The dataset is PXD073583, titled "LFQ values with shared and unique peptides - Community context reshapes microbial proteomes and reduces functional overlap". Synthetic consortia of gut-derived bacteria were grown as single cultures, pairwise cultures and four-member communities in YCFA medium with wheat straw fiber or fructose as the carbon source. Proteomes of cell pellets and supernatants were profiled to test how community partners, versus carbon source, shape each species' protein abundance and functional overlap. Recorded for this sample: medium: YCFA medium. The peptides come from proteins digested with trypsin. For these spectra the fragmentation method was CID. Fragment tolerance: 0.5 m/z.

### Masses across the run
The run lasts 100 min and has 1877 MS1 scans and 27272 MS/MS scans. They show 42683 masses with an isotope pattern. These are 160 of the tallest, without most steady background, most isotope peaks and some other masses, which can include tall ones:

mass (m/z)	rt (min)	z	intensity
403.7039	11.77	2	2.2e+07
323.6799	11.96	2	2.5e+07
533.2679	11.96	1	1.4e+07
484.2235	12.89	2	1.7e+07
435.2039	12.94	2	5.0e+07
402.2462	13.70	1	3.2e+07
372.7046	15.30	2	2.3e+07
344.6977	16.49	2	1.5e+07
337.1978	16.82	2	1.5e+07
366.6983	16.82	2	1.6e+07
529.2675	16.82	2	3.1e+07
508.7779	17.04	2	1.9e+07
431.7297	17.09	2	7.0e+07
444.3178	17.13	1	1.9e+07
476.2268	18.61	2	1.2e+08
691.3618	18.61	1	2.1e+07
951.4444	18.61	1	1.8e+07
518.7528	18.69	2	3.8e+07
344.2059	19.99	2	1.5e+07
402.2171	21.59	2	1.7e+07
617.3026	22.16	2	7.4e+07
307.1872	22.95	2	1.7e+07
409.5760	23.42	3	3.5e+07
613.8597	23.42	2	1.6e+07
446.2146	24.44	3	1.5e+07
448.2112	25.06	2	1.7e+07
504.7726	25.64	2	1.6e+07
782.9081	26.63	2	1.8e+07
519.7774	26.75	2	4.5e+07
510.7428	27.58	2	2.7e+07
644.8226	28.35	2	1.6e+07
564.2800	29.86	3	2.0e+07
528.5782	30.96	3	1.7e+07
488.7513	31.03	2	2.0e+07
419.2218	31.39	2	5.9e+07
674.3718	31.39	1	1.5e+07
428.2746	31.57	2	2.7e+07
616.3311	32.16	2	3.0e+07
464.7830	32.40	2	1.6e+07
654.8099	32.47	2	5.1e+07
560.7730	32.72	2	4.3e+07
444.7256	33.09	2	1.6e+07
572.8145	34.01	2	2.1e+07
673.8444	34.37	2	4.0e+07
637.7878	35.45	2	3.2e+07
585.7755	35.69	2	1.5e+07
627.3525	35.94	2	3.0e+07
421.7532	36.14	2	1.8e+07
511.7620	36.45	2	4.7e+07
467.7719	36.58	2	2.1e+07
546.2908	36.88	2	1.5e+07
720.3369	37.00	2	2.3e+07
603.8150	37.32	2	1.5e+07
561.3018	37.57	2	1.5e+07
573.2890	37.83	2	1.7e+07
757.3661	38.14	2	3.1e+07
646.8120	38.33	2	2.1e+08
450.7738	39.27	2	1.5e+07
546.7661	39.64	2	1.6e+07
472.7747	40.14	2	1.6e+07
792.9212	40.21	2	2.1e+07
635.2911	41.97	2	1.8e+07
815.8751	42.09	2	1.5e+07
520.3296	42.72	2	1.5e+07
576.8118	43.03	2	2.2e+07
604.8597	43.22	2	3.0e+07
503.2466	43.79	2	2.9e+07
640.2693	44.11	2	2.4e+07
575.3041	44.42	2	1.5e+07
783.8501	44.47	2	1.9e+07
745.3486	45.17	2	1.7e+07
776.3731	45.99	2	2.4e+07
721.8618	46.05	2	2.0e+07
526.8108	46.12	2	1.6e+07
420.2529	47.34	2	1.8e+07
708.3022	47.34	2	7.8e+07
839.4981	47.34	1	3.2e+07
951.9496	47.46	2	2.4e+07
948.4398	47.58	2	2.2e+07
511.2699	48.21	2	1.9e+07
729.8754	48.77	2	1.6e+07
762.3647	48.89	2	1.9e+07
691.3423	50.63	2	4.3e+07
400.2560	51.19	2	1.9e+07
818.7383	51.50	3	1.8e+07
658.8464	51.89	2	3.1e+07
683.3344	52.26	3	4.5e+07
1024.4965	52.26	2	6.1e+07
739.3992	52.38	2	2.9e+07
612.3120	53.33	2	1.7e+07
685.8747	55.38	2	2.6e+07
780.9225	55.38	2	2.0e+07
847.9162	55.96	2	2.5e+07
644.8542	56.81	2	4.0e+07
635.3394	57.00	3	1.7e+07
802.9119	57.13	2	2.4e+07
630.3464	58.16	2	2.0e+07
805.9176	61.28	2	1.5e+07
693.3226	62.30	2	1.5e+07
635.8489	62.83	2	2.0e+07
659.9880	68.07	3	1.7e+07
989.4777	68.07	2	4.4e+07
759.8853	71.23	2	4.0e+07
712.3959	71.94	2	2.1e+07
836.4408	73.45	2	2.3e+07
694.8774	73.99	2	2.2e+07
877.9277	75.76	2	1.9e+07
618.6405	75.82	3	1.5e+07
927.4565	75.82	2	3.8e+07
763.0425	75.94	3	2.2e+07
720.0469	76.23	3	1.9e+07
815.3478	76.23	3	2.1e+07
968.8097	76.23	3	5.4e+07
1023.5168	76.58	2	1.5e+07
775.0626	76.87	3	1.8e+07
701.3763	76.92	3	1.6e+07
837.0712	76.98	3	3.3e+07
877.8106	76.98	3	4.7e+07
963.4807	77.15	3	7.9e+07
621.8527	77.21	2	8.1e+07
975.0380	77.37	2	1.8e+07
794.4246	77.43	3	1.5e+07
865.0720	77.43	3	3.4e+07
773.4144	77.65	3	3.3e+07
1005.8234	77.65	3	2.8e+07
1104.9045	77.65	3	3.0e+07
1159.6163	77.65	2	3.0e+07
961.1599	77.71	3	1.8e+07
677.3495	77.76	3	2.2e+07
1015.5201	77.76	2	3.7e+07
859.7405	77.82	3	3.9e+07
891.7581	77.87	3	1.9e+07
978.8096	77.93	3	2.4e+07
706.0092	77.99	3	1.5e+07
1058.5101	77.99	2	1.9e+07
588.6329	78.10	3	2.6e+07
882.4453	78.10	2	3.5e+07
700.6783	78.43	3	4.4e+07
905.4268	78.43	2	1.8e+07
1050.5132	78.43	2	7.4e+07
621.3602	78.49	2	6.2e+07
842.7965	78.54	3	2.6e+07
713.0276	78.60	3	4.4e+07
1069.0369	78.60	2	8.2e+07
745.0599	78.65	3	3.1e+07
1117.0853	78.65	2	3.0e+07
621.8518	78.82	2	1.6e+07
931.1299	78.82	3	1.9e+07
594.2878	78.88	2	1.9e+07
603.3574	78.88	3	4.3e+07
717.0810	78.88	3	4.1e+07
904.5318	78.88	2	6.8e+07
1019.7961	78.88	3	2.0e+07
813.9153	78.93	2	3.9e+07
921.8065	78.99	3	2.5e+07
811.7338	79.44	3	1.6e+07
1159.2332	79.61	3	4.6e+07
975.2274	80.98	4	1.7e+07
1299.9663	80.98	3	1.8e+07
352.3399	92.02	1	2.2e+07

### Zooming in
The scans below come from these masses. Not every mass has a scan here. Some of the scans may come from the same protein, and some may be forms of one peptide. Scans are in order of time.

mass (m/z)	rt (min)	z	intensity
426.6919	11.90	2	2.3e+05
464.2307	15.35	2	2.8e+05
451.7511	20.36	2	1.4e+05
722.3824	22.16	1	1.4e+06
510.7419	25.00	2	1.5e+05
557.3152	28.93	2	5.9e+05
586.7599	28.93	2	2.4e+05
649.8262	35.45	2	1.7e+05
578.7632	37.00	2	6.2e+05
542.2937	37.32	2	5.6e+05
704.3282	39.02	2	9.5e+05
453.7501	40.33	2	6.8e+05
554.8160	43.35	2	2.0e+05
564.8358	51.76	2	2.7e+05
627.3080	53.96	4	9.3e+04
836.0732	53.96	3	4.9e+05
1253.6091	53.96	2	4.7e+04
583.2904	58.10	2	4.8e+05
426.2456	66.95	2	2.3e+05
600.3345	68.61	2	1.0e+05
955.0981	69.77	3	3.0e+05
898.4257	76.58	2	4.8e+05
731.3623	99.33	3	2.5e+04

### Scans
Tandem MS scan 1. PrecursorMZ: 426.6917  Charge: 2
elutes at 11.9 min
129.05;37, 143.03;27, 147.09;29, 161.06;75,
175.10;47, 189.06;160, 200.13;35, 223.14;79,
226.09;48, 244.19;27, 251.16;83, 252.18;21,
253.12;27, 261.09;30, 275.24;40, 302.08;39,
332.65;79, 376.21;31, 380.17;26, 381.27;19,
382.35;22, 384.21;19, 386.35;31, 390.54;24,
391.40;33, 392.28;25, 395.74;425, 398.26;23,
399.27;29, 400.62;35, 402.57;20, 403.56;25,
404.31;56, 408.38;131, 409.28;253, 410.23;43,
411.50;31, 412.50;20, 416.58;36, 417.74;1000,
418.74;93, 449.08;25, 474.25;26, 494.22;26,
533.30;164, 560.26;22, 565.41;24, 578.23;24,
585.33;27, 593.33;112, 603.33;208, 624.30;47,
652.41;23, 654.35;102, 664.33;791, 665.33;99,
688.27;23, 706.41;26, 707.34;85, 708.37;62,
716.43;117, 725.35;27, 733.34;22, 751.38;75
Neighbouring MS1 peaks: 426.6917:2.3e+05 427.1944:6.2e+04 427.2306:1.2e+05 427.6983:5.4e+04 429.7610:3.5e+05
Match: TSMEEQK [very strong, 99%]
Source protein: Alanine--tRNA ligase (alaS, A0A1M5ZIY5, Butyrivibrio fibrisolvens)
Peak identities:
147.09  y_1
275.24  y_2
404.31  y_3
533.30  y_4
664.33  y_5
751.38  y_6
189.06  b_2
578.23  b_5
706.41  b_6
733.34  y_6-18
302.08  b_3-18
560.26  b_5-18
688.27  b_6-18
161.06  a_2
417.74  parent-18^2+
665.33  y_5 iso1

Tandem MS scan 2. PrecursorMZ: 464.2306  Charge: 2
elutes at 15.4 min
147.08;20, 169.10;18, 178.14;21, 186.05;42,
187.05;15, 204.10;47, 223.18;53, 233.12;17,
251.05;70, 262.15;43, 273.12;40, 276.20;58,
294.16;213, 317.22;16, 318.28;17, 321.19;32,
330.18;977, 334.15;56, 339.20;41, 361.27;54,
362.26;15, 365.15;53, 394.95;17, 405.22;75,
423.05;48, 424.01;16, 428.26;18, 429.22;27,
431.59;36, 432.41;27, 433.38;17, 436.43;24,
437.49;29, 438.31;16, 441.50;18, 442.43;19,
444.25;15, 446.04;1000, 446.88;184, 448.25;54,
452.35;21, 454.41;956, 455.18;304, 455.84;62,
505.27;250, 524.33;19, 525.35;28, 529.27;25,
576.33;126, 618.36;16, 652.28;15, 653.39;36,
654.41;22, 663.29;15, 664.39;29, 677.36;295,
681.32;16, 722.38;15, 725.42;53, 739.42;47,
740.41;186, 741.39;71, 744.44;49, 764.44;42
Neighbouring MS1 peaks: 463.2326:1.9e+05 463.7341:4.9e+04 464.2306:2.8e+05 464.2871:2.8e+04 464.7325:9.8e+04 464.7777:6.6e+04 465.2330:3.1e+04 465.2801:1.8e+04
Match: YSTAGSSVR [very strong, 98%]
Source protein: Amidophosphoribosyltransferase (purF, A0A1M6FCW2, Butyrivibrio fibrisolvens)
Peak identities:
361.27  y_3
448.25  y_4
505.27  y_5
576.33  y_6
677.36  y_7
339.20  y_7^2+
764.44  y_8
251.05  b_2
330.18  y_7-18^2+
334.15  b_3-18
405.22  b_4-18
223.18  a_2
362.26  y_3 iso1

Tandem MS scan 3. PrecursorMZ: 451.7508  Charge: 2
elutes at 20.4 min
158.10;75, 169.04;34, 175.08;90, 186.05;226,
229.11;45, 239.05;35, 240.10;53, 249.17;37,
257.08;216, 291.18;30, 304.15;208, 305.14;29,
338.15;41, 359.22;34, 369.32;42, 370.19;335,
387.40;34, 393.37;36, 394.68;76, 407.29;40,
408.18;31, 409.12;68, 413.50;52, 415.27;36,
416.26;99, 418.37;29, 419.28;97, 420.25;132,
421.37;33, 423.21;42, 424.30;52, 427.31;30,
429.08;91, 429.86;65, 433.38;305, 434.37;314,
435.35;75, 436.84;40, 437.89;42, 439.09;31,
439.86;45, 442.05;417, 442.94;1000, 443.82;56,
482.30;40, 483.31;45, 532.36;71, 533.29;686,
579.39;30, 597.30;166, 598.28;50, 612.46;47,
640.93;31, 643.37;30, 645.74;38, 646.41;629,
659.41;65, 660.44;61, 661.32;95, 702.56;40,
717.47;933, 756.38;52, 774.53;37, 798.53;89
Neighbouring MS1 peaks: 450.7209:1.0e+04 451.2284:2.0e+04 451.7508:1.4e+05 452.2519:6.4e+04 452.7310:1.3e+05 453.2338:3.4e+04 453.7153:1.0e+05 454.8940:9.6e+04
Match: NAAIIEGSK [moderate, 80%]; alternatively NAAILEGSK [very weak, 20%]
Leucine and isoleucine cannot be told apart here.
Source protein: Phosphoribosylamine--glycine ligase (purD, A0A1M6BD27, Butyrivibrio fibrisolvens)
Peak identities, assuming the first:
291.18  y_3
420.25  y_4
533.29  y_5
646.41  y_6
717.47  y_7
186.05  b_2
257.08  b_3
370.19  b_4
483.31  b_5
612.46  b_6
756.38  b_8
169.04  b_2-17
239.05  b_3-18
240.10  b_3-17
158.10  a_2
229.11  a_3
442.94  parent-18^2+
421.37  y_4 iso1

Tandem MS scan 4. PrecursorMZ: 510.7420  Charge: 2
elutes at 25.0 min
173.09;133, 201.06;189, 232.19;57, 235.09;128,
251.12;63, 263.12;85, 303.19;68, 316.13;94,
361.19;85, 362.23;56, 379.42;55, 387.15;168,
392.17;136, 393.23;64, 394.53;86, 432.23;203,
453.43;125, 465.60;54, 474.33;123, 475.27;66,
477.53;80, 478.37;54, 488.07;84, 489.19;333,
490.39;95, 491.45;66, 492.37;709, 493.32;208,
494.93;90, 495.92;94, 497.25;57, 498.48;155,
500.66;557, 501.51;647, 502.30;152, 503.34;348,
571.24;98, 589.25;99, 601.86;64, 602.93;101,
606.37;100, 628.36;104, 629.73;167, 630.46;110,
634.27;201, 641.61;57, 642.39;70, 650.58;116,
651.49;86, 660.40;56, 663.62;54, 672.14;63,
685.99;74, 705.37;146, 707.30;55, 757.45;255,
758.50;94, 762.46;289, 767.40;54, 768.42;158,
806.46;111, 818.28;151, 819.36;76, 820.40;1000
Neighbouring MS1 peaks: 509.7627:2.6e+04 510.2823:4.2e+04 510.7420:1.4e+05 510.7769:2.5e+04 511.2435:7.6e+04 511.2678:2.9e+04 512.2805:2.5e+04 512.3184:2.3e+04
Match: TVDAMAAEGR [very strong, 99%]
Source protein: Phosphoribosylamine--glycine ligase (purD, A0A1M6BD27, Butyrivibrio fibrisolvens)
Peak identities:
232.19  y_2
361.19  y_3
432.23  y_4
503.34  y_5
634.27  y_6
705.37  y_7
820.40  y_8
201.06  b_2
316.13  b_3
387.15  b_4
589.25  b_6
660.40  b_7
571.24  b_6-18
642.39  b_7-18
173.09  a_2
501.51  parent-18^2+

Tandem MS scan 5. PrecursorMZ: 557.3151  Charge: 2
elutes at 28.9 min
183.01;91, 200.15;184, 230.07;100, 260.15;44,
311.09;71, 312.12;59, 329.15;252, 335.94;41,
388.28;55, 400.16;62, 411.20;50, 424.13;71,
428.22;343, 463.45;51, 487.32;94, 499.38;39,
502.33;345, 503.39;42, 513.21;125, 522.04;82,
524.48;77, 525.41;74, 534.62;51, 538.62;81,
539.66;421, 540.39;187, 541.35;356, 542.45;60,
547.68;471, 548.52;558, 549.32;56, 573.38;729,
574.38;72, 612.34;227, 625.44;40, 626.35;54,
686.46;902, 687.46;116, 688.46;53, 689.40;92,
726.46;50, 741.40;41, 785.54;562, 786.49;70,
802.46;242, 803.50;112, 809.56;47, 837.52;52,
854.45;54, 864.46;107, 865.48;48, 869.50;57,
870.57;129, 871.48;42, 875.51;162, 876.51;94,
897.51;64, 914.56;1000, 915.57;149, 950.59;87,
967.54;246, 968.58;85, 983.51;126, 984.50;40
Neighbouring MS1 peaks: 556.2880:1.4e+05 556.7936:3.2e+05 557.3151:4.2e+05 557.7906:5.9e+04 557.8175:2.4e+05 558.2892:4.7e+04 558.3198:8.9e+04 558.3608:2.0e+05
Match: AQEVLANQIK [very strong, 99%]
Source protein: Alanine--tRNA ligase (alaS, A0A1M5ZIY5, Butyrivibrio fibrisolvens)
Peak identities:
260.15  y_2
388.28  y_3
502.33  y_4
573.38  y_5
686.46  y_6
785.54  y_7
914.56  y_8
522.04  y_9^2+
200.15  b_2
329.15  b_3
428.22  b_4
541.35  b_5
612.34  b_6
726.46  b_7
854.45  b_8
967.54  b_9
897.51  y_8-17
183.01  b_2-17
311.09  b_3-18
411.20  b_4-17
837.52  b_8-17
950.59  b_9-17
400.16  a_4
548.52  parent-18^2+
503.39  y_4 iso1
542.45  b_5 iso1
574.38  y_5 iso1
687.46  y_6 iso1
786.49  y_7 iso1
915.57  y_8 iso1
968.58  b_9 iso1

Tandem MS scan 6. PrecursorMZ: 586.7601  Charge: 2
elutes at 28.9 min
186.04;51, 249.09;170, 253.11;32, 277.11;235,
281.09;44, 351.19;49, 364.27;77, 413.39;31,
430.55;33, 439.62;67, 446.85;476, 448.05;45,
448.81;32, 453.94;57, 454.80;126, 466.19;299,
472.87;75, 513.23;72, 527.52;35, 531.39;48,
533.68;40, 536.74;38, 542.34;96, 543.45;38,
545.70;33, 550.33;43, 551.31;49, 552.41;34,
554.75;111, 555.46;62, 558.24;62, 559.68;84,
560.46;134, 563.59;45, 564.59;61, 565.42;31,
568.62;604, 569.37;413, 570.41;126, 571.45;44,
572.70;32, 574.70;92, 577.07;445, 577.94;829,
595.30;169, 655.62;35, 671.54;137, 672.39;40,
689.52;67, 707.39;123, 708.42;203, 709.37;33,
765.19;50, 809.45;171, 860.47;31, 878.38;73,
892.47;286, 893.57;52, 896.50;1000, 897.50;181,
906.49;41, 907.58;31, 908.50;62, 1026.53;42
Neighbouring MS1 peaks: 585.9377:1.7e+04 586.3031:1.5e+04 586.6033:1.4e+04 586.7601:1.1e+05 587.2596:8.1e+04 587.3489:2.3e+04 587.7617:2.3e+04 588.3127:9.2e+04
Match: FESTLEN[+0.9840]GM[+15.9949]K [very strong, 99%]
Source protein: Alanine--tRNA ligase (alaS, A0A1M5ZIY5, Butyrivibrio fibrisolvens)
Peak identities:
351.19  y_3
466.19  y_4
595.30  y_5
708.42  y_6
809.45  y_7
896.50  y_8
277.11  b_2
364.27  b_3
707.39  b_6
1026.53  b_9
878.38  y_8-18
560.46  b_5-18
249.09  a_2
550.33  a_5
577.94  parent-18^2+
709.37  y_6 iso1
897.50  y_8 iso1

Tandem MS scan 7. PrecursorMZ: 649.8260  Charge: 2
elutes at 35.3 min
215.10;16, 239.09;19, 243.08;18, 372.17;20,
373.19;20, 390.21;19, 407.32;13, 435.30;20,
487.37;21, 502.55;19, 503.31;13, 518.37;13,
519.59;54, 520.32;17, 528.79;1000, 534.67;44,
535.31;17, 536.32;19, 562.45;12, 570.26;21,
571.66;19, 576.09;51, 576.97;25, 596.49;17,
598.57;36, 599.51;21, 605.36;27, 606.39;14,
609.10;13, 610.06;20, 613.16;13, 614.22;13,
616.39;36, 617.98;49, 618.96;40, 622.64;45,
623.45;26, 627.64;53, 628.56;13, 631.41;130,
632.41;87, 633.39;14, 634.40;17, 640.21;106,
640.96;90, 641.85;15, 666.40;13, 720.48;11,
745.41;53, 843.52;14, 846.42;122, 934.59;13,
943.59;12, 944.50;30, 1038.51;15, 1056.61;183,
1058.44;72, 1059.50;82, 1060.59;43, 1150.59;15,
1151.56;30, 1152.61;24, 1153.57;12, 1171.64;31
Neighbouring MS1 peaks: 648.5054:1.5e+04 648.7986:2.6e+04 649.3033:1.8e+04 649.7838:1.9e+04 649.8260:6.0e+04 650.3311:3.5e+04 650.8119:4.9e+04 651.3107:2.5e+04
Match: EIPITEENPEK [strong, 95%]
Source protein: DUF234 domain-containing protein (SAMN02745229_04098, A0A1M6GIU4, Butyrivibrio fibrisolvens)
Peak identities:
487.37  y_4
616.39  y_5
745.41  y_6
846.42  y_7
1056.61  y_9
528.79  y_9^2+
1151.56  y_10-18

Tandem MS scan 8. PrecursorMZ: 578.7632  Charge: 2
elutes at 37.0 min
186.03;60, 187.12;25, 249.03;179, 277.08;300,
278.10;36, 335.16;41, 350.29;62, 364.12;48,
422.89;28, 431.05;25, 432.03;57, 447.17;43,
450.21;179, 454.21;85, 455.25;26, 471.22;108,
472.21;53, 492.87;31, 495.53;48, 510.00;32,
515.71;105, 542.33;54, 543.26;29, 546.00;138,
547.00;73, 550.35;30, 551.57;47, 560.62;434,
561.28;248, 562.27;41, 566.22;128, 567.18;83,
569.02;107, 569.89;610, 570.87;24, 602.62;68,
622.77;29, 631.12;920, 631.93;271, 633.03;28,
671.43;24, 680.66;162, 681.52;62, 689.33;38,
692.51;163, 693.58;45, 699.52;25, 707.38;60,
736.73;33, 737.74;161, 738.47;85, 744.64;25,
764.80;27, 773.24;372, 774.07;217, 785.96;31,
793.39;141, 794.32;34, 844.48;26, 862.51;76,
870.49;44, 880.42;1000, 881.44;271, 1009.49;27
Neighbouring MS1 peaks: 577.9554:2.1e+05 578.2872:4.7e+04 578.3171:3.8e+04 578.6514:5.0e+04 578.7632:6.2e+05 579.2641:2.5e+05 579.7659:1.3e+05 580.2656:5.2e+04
Compared with scan 6, this peptide measures about 15.99 Da lighter. Shared peaks include that scan's b_2, b_3 and b_6. Moved by the same mass: that scan's y_3 to 335.16, y_4 to 450.21, y_6 to 692.51, y_7 to 793.39, y_8 to 880.42.
Match: FESTLEN[+0.9840]GMK [very strong, 99%]
Source protein: Alanine--tRNA ligase (alaS, A0A1M5ZIY5, Butyrivibrio fibrisolvens)
Peak identities:
335.16  y_3
450.21  y_4
692.51  y_6
793.39  y_7
880.42  y_8
1009.49  y_9
277.08  b_2
364.12  b_3
707.38  b_6
561.28  y_5-18
447.17  b_4-18
689.33  b_6-18
249.03  a_2
569.89  parent-18^2+
693.58  y_6 iso1
881.44  y_8 iso1

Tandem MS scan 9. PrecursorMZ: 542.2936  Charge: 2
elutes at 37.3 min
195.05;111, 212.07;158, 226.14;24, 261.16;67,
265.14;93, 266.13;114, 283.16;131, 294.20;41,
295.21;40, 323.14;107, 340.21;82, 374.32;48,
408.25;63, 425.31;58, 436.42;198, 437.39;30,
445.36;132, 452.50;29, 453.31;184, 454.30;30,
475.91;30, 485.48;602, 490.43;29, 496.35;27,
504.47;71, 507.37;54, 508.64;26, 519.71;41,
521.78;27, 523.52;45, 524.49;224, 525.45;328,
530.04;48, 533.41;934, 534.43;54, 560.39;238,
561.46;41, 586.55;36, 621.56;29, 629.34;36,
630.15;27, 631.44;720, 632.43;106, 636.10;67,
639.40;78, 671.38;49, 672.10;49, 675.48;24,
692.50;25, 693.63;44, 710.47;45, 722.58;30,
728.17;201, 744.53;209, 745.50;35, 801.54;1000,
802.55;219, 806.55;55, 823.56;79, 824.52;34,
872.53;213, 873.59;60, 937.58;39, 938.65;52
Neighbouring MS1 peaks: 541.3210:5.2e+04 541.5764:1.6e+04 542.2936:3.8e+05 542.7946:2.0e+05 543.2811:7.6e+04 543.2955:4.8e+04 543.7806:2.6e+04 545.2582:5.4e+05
Match: NPAGIADALNK [very strong, 99%]
Source protein: Alanine--tRNA ligase (alaS, A0A1M5ZIY5, Butyrivibrio fibrisolvens)
Peak identities:
261.16  y_2
374.32  y_3
445.36  y_4
560.39  y_5
631.44  y_6
744.53  y_7
801.54  y_8
872.53  y_9
485.48  y_10^2+
212.07  b_2
283.16  b_3
340.21  b_4
453.31  b_5
524.49  b_6
639.40  b_7
710.47  b_8
823.56  b_9
937.58  b_10
195.05  b_2-17
265.14  b_3-18
266.13  b_3-17
323.14  b_4-17
507.37  b_6-17
692.50  b_8-18
806.55  b_9-17
425.31  a_5
496.35  a_6
533.41  parent-18^2+
454.30  b_5 iso1
561.46  y_5 iso1
632.43  y_6 iso1
745.50  y_7 iso1
802.55  y_8 iso1
824.52  b_9 iso1
873.59  y_9 iso1

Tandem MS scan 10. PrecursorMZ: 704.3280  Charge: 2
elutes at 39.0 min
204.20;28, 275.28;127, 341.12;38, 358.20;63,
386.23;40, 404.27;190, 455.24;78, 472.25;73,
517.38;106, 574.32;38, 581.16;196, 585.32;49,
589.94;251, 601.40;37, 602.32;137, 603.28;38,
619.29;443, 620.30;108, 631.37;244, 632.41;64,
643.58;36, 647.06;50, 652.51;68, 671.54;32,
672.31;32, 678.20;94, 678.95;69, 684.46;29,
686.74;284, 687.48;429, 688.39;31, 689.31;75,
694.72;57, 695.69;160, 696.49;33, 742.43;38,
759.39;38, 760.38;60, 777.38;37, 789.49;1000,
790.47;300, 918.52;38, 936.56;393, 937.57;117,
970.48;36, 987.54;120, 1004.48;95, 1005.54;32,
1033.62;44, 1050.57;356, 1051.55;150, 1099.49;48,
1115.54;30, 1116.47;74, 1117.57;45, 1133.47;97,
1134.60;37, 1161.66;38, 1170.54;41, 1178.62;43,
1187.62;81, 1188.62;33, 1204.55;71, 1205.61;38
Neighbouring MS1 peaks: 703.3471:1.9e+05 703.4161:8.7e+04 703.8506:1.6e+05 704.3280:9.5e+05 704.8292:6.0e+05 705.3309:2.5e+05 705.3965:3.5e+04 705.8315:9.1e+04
Match: DNQNFSANLEAGK [very strong, 99%]
Source protein: Alanine--tRNA ligase (alaS, A0A1M5ZIY5, Butyrivibrio fibrisolvens)
Peak identities:
204.20  y_2
275.28  y_3
404.27  y_4
517.38  y_5
631.37  y_6
789.49  y_8
936.56  y_9
1050.57  y_10
1178.62  y_11
589.94  y_11^2+
647.06  y_12^2+
358.20  b_3
472.25  b_4
619.29  b_5
777.38  b_7
1004.48  b_9
1133.47  b_10
1204.55  b_11
684.46  y_7-18
918.52  y_9-18
1033.62  y_10-17
1161.66  y_11-17
341.12  b_3-17
455.24  b_4-17
601.40  b_5-18
602.32  b_5-17
689.31  b_6-17
759.39  b_7-18
760.38  b_7-17
987.54  b_9-17
1115.54  b_10-18
1116.47  b_10-17
1187.62  b_11-17
695.69  parent-18^2+
603.28  b_5-17 iso1
620.30  b_5 iso1
632.41  y_6 iso1
790.47  y_8 iso1
937.57  y_9 iso1
1005.54  b_9 iso1
1051.55  y_10 iso1
1117.57  b_10-17 iso1
1134.60  b_10 iso1
1188.62  b_11-17 iso1
1205.61  b_11 iso1

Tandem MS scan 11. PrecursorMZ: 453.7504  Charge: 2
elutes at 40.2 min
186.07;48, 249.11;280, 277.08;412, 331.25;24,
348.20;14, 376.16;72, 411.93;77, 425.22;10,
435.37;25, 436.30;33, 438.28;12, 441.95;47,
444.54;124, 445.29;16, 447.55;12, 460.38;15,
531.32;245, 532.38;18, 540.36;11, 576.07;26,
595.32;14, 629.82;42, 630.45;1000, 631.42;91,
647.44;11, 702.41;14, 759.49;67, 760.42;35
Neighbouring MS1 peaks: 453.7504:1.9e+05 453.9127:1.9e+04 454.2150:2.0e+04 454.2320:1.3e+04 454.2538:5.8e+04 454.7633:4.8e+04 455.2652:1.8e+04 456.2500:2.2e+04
Match: FEVAEAIK [very strong, 99%]
Source protein: Alanine--tRNA ligase (alaS, A0A1M5ZIY5, Butyrivibrio fibrisolvens)
Peak identities:
331.25  y_3
531.32  y_5
630.45  y_6
759.49  y_7
277.08  b_2
376.16  b_3
760.42  b_7
249.11  a_2
348.20  a_3
444.54  parent-18^2+
532.38  y_5 iso1
631.42  y_6 iso1

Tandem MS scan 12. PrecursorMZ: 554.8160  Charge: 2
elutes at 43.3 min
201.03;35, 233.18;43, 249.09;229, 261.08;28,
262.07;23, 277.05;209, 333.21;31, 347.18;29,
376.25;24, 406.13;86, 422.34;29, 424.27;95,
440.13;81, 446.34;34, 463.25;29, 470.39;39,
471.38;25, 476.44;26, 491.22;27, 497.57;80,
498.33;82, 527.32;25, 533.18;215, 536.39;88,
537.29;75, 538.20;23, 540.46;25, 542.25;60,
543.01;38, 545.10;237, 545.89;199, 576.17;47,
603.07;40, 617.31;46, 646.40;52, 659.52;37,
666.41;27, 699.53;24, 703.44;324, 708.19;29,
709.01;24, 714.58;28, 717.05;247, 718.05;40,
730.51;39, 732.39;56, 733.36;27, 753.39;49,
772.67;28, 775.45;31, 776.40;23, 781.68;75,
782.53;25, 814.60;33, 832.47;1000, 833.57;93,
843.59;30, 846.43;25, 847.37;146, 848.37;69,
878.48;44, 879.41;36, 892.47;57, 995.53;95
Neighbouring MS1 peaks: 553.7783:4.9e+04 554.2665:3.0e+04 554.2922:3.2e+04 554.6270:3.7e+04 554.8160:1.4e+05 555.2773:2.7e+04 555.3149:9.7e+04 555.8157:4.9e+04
Match: IYEGLSVVTK [very strong, 99%]
Source protein: Alanine--tRNA ligase (alaS, A0A1M5ZIY5, Butyrivibrio fibrisolvens)
Peak identities:
347.18  y_3
446.34  y_4
533.18  y_5
646.40  y_6
703.44  y_7
832.47  y_8
995.53  y_9
498.33  y_9^2+
277.05  b_2
406.13  b_3
463.25  b_4
249.09  a_2
833.57  y_8 iso1

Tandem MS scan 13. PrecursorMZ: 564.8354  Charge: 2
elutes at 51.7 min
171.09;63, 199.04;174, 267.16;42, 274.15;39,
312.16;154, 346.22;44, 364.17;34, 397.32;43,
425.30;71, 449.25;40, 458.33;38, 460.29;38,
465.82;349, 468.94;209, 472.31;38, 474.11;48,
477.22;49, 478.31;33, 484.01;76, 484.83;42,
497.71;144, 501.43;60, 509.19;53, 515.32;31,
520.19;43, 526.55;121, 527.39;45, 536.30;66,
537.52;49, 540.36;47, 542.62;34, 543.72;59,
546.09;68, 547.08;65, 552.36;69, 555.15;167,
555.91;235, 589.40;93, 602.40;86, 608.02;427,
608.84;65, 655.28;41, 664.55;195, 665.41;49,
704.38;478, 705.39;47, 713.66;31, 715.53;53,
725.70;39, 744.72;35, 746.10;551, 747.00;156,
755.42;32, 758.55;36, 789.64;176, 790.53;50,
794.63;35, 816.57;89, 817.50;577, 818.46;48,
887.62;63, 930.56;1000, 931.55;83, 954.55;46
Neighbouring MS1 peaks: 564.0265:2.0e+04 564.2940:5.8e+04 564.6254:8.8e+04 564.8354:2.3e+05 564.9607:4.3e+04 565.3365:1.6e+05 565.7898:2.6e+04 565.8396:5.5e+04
Match: VVIIDDSIVR [very strong, 99%]
Source protein: Amidophosphoribosyltransferase (purF, A0A1M6FCW2, Butyrivibrio fibrisolvens)
Peak identities:
274.15  y_2
589.40  y_5
704.38  y_6
817.50  y_7
930.56  y_8
465.82  y_8^2+
515.32  y_9^2+
199.04  b_2
312.16  b_3
425.30  b_4
540.36  b_5
954.55  b_9
171.09  a_2
397.32  a_4
555.91  parent-18^2+
705.39  y_6 iso1
818.46  y_7 iso1
931.55  y_8 iso1

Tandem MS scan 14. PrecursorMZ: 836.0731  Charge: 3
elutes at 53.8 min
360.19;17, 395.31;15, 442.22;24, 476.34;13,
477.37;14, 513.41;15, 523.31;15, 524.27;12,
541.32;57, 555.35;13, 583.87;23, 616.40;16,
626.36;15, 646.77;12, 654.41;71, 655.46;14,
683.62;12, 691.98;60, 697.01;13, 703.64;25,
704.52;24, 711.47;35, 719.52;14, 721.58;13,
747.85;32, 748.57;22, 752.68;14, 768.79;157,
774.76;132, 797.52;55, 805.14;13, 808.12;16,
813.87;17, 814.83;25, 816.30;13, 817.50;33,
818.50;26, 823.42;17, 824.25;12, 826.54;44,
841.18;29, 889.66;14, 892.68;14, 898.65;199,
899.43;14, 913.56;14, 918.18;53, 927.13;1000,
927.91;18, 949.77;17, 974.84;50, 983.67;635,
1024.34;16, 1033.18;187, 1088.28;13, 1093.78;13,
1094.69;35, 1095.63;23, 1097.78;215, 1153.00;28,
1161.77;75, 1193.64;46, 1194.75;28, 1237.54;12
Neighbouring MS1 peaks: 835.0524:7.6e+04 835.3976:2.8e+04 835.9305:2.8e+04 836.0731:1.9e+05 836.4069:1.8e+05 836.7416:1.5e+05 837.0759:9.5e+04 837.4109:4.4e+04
Match: ALQEVLGDSVEQAGSYQDPDKTR [very strong, 99%]
Source protein: Alanine--tRNA ligase (alaS, A0A1M5ZIY5, Butyrivibrio fibrisolvens)
Peak identities:
583.87  y_10^2+
747.85  y_13^2+
797.52  y_14^2+
841.18  y_15^2+
898.65  y_16^2+
927.13  y_17^2+
983.67  y_18^2+
1033.18  y_19^2+
1097.78  y_20^2+
1161.77  y_21^2+
774.76  y_21^3+
442.22  b_4
541.32  b_5
654.41  b_6
711.47  b_7
826.54  b_8
768.79  y_21-18^3+
655.46  b_6 iso1

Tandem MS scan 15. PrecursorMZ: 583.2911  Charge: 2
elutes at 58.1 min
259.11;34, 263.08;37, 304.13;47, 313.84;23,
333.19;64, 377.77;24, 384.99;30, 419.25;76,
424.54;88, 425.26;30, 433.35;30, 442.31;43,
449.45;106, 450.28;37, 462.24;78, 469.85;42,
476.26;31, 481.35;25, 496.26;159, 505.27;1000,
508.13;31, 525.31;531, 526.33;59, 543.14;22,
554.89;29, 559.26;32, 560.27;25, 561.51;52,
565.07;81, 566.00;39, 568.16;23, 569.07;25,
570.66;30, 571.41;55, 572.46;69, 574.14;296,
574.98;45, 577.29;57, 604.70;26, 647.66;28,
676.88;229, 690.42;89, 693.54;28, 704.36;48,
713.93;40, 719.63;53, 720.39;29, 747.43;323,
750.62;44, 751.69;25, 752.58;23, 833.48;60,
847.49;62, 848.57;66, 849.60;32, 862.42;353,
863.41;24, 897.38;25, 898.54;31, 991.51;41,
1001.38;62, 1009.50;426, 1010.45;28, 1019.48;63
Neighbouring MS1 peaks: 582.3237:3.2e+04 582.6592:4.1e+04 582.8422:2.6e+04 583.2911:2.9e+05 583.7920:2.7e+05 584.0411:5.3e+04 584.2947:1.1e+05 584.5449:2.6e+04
Match: GVFDGLDESVK [very strong, 99%]
Source protein: Alanine--tRNA ligase (alaS, A0A1M5ZIY5, Butyrivibrio fibrisolvens)
Peak identities:
333.19  y_3
462.24  y_4
577.29  y_5
690.42  y_6
747.43  y_7
862.42  y_8
1009.50  y_9
505.27  y_9^2+
304.13  b_3
419.25  b_4
476.26  b_5
704.36  b_7
833.48  b_8
1019.48  b_10
559.26  y_5-18
496.26  y_9-18^2+
1001.38  b_10-18
574.14  parent-18^2+
863.41  y_8 iso1
1010.45  y_9 iso1

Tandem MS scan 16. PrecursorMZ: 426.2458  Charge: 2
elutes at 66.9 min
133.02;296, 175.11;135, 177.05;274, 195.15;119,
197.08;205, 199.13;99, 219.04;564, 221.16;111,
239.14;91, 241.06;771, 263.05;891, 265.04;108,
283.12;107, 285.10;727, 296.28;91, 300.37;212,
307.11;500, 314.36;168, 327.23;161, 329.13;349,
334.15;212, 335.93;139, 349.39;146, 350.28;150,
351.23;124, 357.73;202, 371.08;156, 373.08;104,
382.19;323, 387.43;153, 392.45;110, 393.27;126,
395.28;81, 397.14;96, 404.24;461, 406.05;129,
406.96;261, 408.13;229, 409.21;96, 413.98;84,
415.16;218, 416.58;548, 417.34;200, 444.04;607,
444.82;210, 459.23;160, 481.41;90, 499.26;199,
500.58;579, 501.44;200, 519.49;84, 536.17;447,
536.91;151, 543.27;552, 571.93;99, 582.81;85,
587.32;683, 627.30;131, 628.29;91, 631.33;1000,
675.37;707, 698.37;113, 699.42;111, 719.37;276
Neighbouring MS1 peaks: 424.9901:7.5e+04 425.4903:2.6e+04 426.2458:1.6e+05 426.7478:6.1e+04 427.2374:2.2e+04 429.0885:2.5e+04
Match: no peptide assigned

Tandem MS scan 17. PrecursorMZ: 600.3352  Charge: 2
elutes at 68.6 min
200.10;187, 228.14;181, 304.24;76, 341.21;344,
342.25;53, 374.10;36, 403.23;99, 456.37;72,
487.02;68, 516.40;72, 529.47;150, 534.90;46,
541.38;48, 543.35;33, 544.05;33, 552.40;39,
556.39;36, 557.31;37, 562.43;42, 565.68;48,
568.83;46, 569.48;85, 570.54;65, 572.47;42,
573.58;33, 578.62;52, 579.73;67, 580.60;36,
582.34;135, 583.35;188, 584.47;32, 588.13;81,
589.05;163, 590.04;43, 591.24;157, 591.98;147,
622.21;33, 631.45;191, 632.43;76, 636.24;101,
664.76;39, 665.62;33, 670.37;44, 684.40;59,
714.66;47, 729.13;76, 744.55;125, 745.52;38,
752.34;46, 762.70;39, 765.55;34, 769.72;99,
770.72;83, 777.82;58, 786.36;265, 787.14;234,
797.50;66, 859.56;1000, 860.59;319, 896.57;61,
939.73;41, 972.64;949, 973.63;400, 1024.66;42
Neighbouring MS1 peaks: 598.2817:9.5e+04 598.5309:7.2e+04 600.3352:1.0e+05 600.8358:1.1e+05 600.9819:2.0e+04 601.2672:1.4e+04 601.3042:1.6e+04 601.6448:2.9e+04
Match: NLIDLDIVER [very strong, 99%]
Source protein: DUF234 domain-containing protein (SAMN02745229_04098, A0A1M6GIU4, Butyrivibrio fibrisolvens)
Peak identities:
304.24  y_2
403.23  y_3
516.40  y_4
631.45  y_5
744.55  y_6
859.56  y_7
972.64  y_8
487.02  y_8^2+
228.14  b_2
341.21  b_3
456.37  b_4
569.48  b_5
684.40  b_6
797.50  b_7
896.57  b_8
552.40  b_5-17
200.10  a_2
591.24  parent-18^2+
632.43  y_5 iso1
745.52  y_6 iso1
860.59  y_7 iso1
973.63  y_8 iso1

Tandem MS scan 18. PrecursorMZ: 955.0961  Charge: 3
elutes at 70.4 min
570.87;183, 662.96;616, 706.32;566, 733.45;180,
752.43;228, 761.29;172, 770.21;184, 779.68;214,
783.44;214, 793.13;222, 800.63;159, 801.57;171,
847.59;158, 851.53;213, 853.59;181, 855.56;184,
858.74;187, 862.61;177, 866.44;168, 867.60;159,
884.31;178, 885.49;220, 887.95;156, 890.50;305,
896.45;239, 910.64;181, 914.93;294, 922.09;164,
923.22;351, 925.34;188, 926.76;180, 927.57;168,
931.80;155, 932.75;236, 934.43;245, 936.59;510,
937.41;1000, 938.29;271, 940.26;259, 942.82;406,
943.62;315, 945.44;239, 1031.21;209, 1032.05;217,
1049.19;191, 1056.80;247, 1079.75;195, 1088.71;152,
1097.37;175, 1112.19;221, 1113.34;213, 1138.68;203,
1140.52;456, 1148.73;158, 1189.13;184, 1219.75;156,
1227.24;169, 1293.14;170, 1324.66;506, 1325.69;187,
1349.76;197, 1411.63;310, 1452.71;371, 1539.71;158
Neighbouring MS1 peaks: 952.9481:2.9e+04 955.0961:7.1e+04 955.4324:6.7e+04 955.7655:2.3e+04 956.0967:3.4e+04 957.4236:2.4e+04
Match: AGDGDTGLNTGGMGTFSPSPFYTEEINK [strong, 90%]
Source protein: Phosphoribosylamine--glycine ligase (purD, A0A1M6BD27, Butyrivibrio fibrisolvens)
Peak identities:
733.45  y_6
896.45  y_7
1140.52  y_9
570.87  y_9^2+
1324.66  y_11
662.96  y_11^2+
1411.63  y_12
706.32  y_12^2+
1032.05  y_19^2+
1452.71  b_16
1539.71  b_17
770.21  b_17^2+
862.61  b_19^2+
884.31  b_10-18
853.59  b_19-18^2+
1293.14  b_26-18^2+
1325.69  y_11 iso1

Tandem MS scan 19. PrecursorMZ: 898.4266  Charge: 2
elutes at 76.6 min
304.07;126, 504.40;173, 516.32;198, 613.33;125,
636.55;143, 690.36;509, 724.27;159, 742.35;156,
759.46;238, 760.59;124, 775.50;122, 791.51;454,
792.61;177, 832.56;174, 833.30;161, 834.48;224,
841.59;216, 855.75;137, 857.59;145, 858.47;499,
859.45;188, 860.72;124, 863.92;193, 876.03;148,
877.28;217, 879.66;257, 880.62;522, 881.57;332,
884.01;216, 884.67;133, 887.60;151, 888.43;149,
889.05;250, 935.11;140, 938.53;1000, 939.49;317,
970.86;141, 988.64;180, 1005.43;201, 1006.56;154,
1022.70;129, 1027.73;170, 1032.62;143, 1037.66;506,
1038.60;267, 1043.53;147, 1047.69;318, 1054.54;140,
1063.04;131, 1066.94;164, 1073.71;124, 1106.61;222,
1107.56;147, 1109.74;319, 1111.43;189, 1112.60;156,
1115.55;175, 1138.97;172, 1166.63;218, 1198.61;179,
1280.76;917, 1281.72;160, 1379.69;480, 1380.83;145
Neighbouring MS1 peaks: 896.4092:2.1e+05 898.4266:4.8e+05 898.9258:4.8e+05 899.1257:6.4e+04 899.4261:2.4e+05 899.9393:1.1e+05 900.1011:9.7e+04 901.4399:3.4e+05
Match: DMGLVNEVFTGEDIEK [very strong, 99%]
Source protein: Amidophosphoribosyltransferase (purF, A0A1M6FCW2, Butyrivibrio fibrisolvens)
Peak identities:
504.40  y_4
690.36  y_6
791.51  y_7
938.53  y_8
1037.66  y_9
1166.63  y_10
1280.76  y_11
1379.69  y_12
775.50  y_14^2+
304.07  b_3
516.32  b_5
759.46  b_7
858.47  b_8
1005.43  b_9
1106.61  b_10
613.33  b_6-17
742.35  b_7-17
760.59  b_7 iso1
792.61  y_7 iso1
859.45  b_8 iso1
939.49  y_8 iso1
1006.56  b_9 iso1
1038.60  y_9 iso1
1107.56  b_10 iso1
1281.72  y_11 iso1
1380.83  y_12 iso1

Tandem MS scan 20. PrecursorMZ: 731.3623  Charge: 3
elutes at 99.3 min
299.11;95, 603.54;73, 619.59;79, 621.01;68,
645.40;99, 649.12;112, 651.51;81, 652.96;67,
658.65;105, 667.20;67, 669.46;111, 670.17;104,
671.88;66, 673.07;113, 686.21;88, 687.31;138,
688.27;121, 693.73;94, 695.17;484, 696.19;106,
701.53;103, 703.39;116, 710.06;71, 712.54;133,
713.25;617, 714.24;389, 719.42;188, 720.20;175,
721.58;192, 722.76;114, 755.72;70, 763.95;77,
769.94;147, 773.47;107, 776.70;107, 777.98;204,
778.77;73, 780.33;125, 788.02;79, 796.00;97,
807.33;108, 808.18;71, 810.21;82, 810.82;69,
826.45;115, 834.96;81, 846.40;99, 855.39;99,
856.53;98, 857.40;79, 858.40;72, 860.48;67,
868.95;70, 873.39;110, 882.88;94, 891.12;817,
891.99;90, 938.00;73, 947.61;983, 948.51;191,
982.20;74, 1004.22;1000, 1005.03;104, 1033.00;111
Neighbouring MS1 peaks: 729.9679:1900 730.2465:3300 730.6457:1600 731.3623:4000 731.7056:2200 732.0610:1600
Match: no peptide assigned

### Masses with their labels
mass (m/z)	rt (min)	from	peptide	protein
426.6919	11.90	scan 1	TSMEEQK	alaS
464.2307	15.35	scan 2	YSTAGSSVR	purF
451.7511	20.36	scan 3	NAAIIEGSK (I or L uncertain)	purD
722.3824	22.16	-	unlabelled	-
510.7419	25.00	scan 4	TVDAMAAEGR	purD
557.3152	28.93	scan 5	AQEVLANQIK	alaS
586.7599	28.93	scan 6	FESTLEN[+0.9840]GM[+15.9949]K	alaS
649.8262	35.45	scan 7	EIPITEENPEK	DUF234 domain-containing protein (A0A1M6GIU4)
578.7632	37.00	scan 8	FESTLEN[+0.9840]GMK	alaS
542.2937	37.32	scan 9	NPAGIADALNK	alaS
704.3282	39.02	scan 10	DNQNFSANLEAGK	alaS
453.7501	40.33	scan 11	FEVAEAIK	alaS
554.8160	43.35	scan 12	IYEGLSVVTK	alaS
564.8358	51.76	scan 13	VVIIDDSIVR	purF
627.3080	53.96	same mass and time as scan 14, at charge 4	ALQEVLGDSVEQAGSYQDPDKTR	alaS
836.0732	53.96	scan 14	ALQEVLGDSVEQAGSYQDPDKTR	alaS
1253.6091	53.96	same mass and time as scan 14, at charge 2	ALQEVLGDSVEQAGSYQDPDKTR	alaS
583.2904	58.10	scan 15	GVFDGLDESVK	alaS
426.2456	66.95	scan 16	unlabelled	-
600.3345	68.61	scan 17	NLIDLDIVER	DUF234 domain-containing protein (A0A1M6GIU4)
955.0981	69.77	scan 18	AGDGDTGLNTGGMGTFSPSPFYTEEINK	purD
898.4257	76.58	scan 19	DMGLVNEVFTGEDIEK	purF
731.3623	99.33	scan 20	unlabelled	-

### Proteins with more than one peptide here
- Scans 1, 5, 6, 8, 9, 10, 11, 12, 14 and 15: 9 peptides of Alanine--tRNA ligase (alaS, A0A1M5ZIY5, Butyrivibrio fibrisolvens). These scans cover residues 363-372, 426-432, 437-460, 525-532, 580-602, 627-636 and 864-884 of its 884 residues.
- Scans 2, 13 and 19: 3 peptides of Amidophosphoribosyltransferase (purF, A0A1M6FCW2, Butyrivibrio fibrisolvens). These scans cover residues 62-77, 89-97 and 361-370 of its 475 residues.
- Scans 3, 4 and 18: 3 peptides of Phosphoribosylamine--glycine ligase (purD, A0A1M6BD27, Butyrivibrio fibrisolvens). These scans cover residues 95-103, 217-244 and 254-263 of its 425 residues.
- Scans 7 and 17: 2 peptides of DUF234 domain-containing protein (SAMN02745229_04098, A0A1M6GIU4, Butyrivibrio fibrisolvens). These scans cover residues 280-300 of its 462 residues.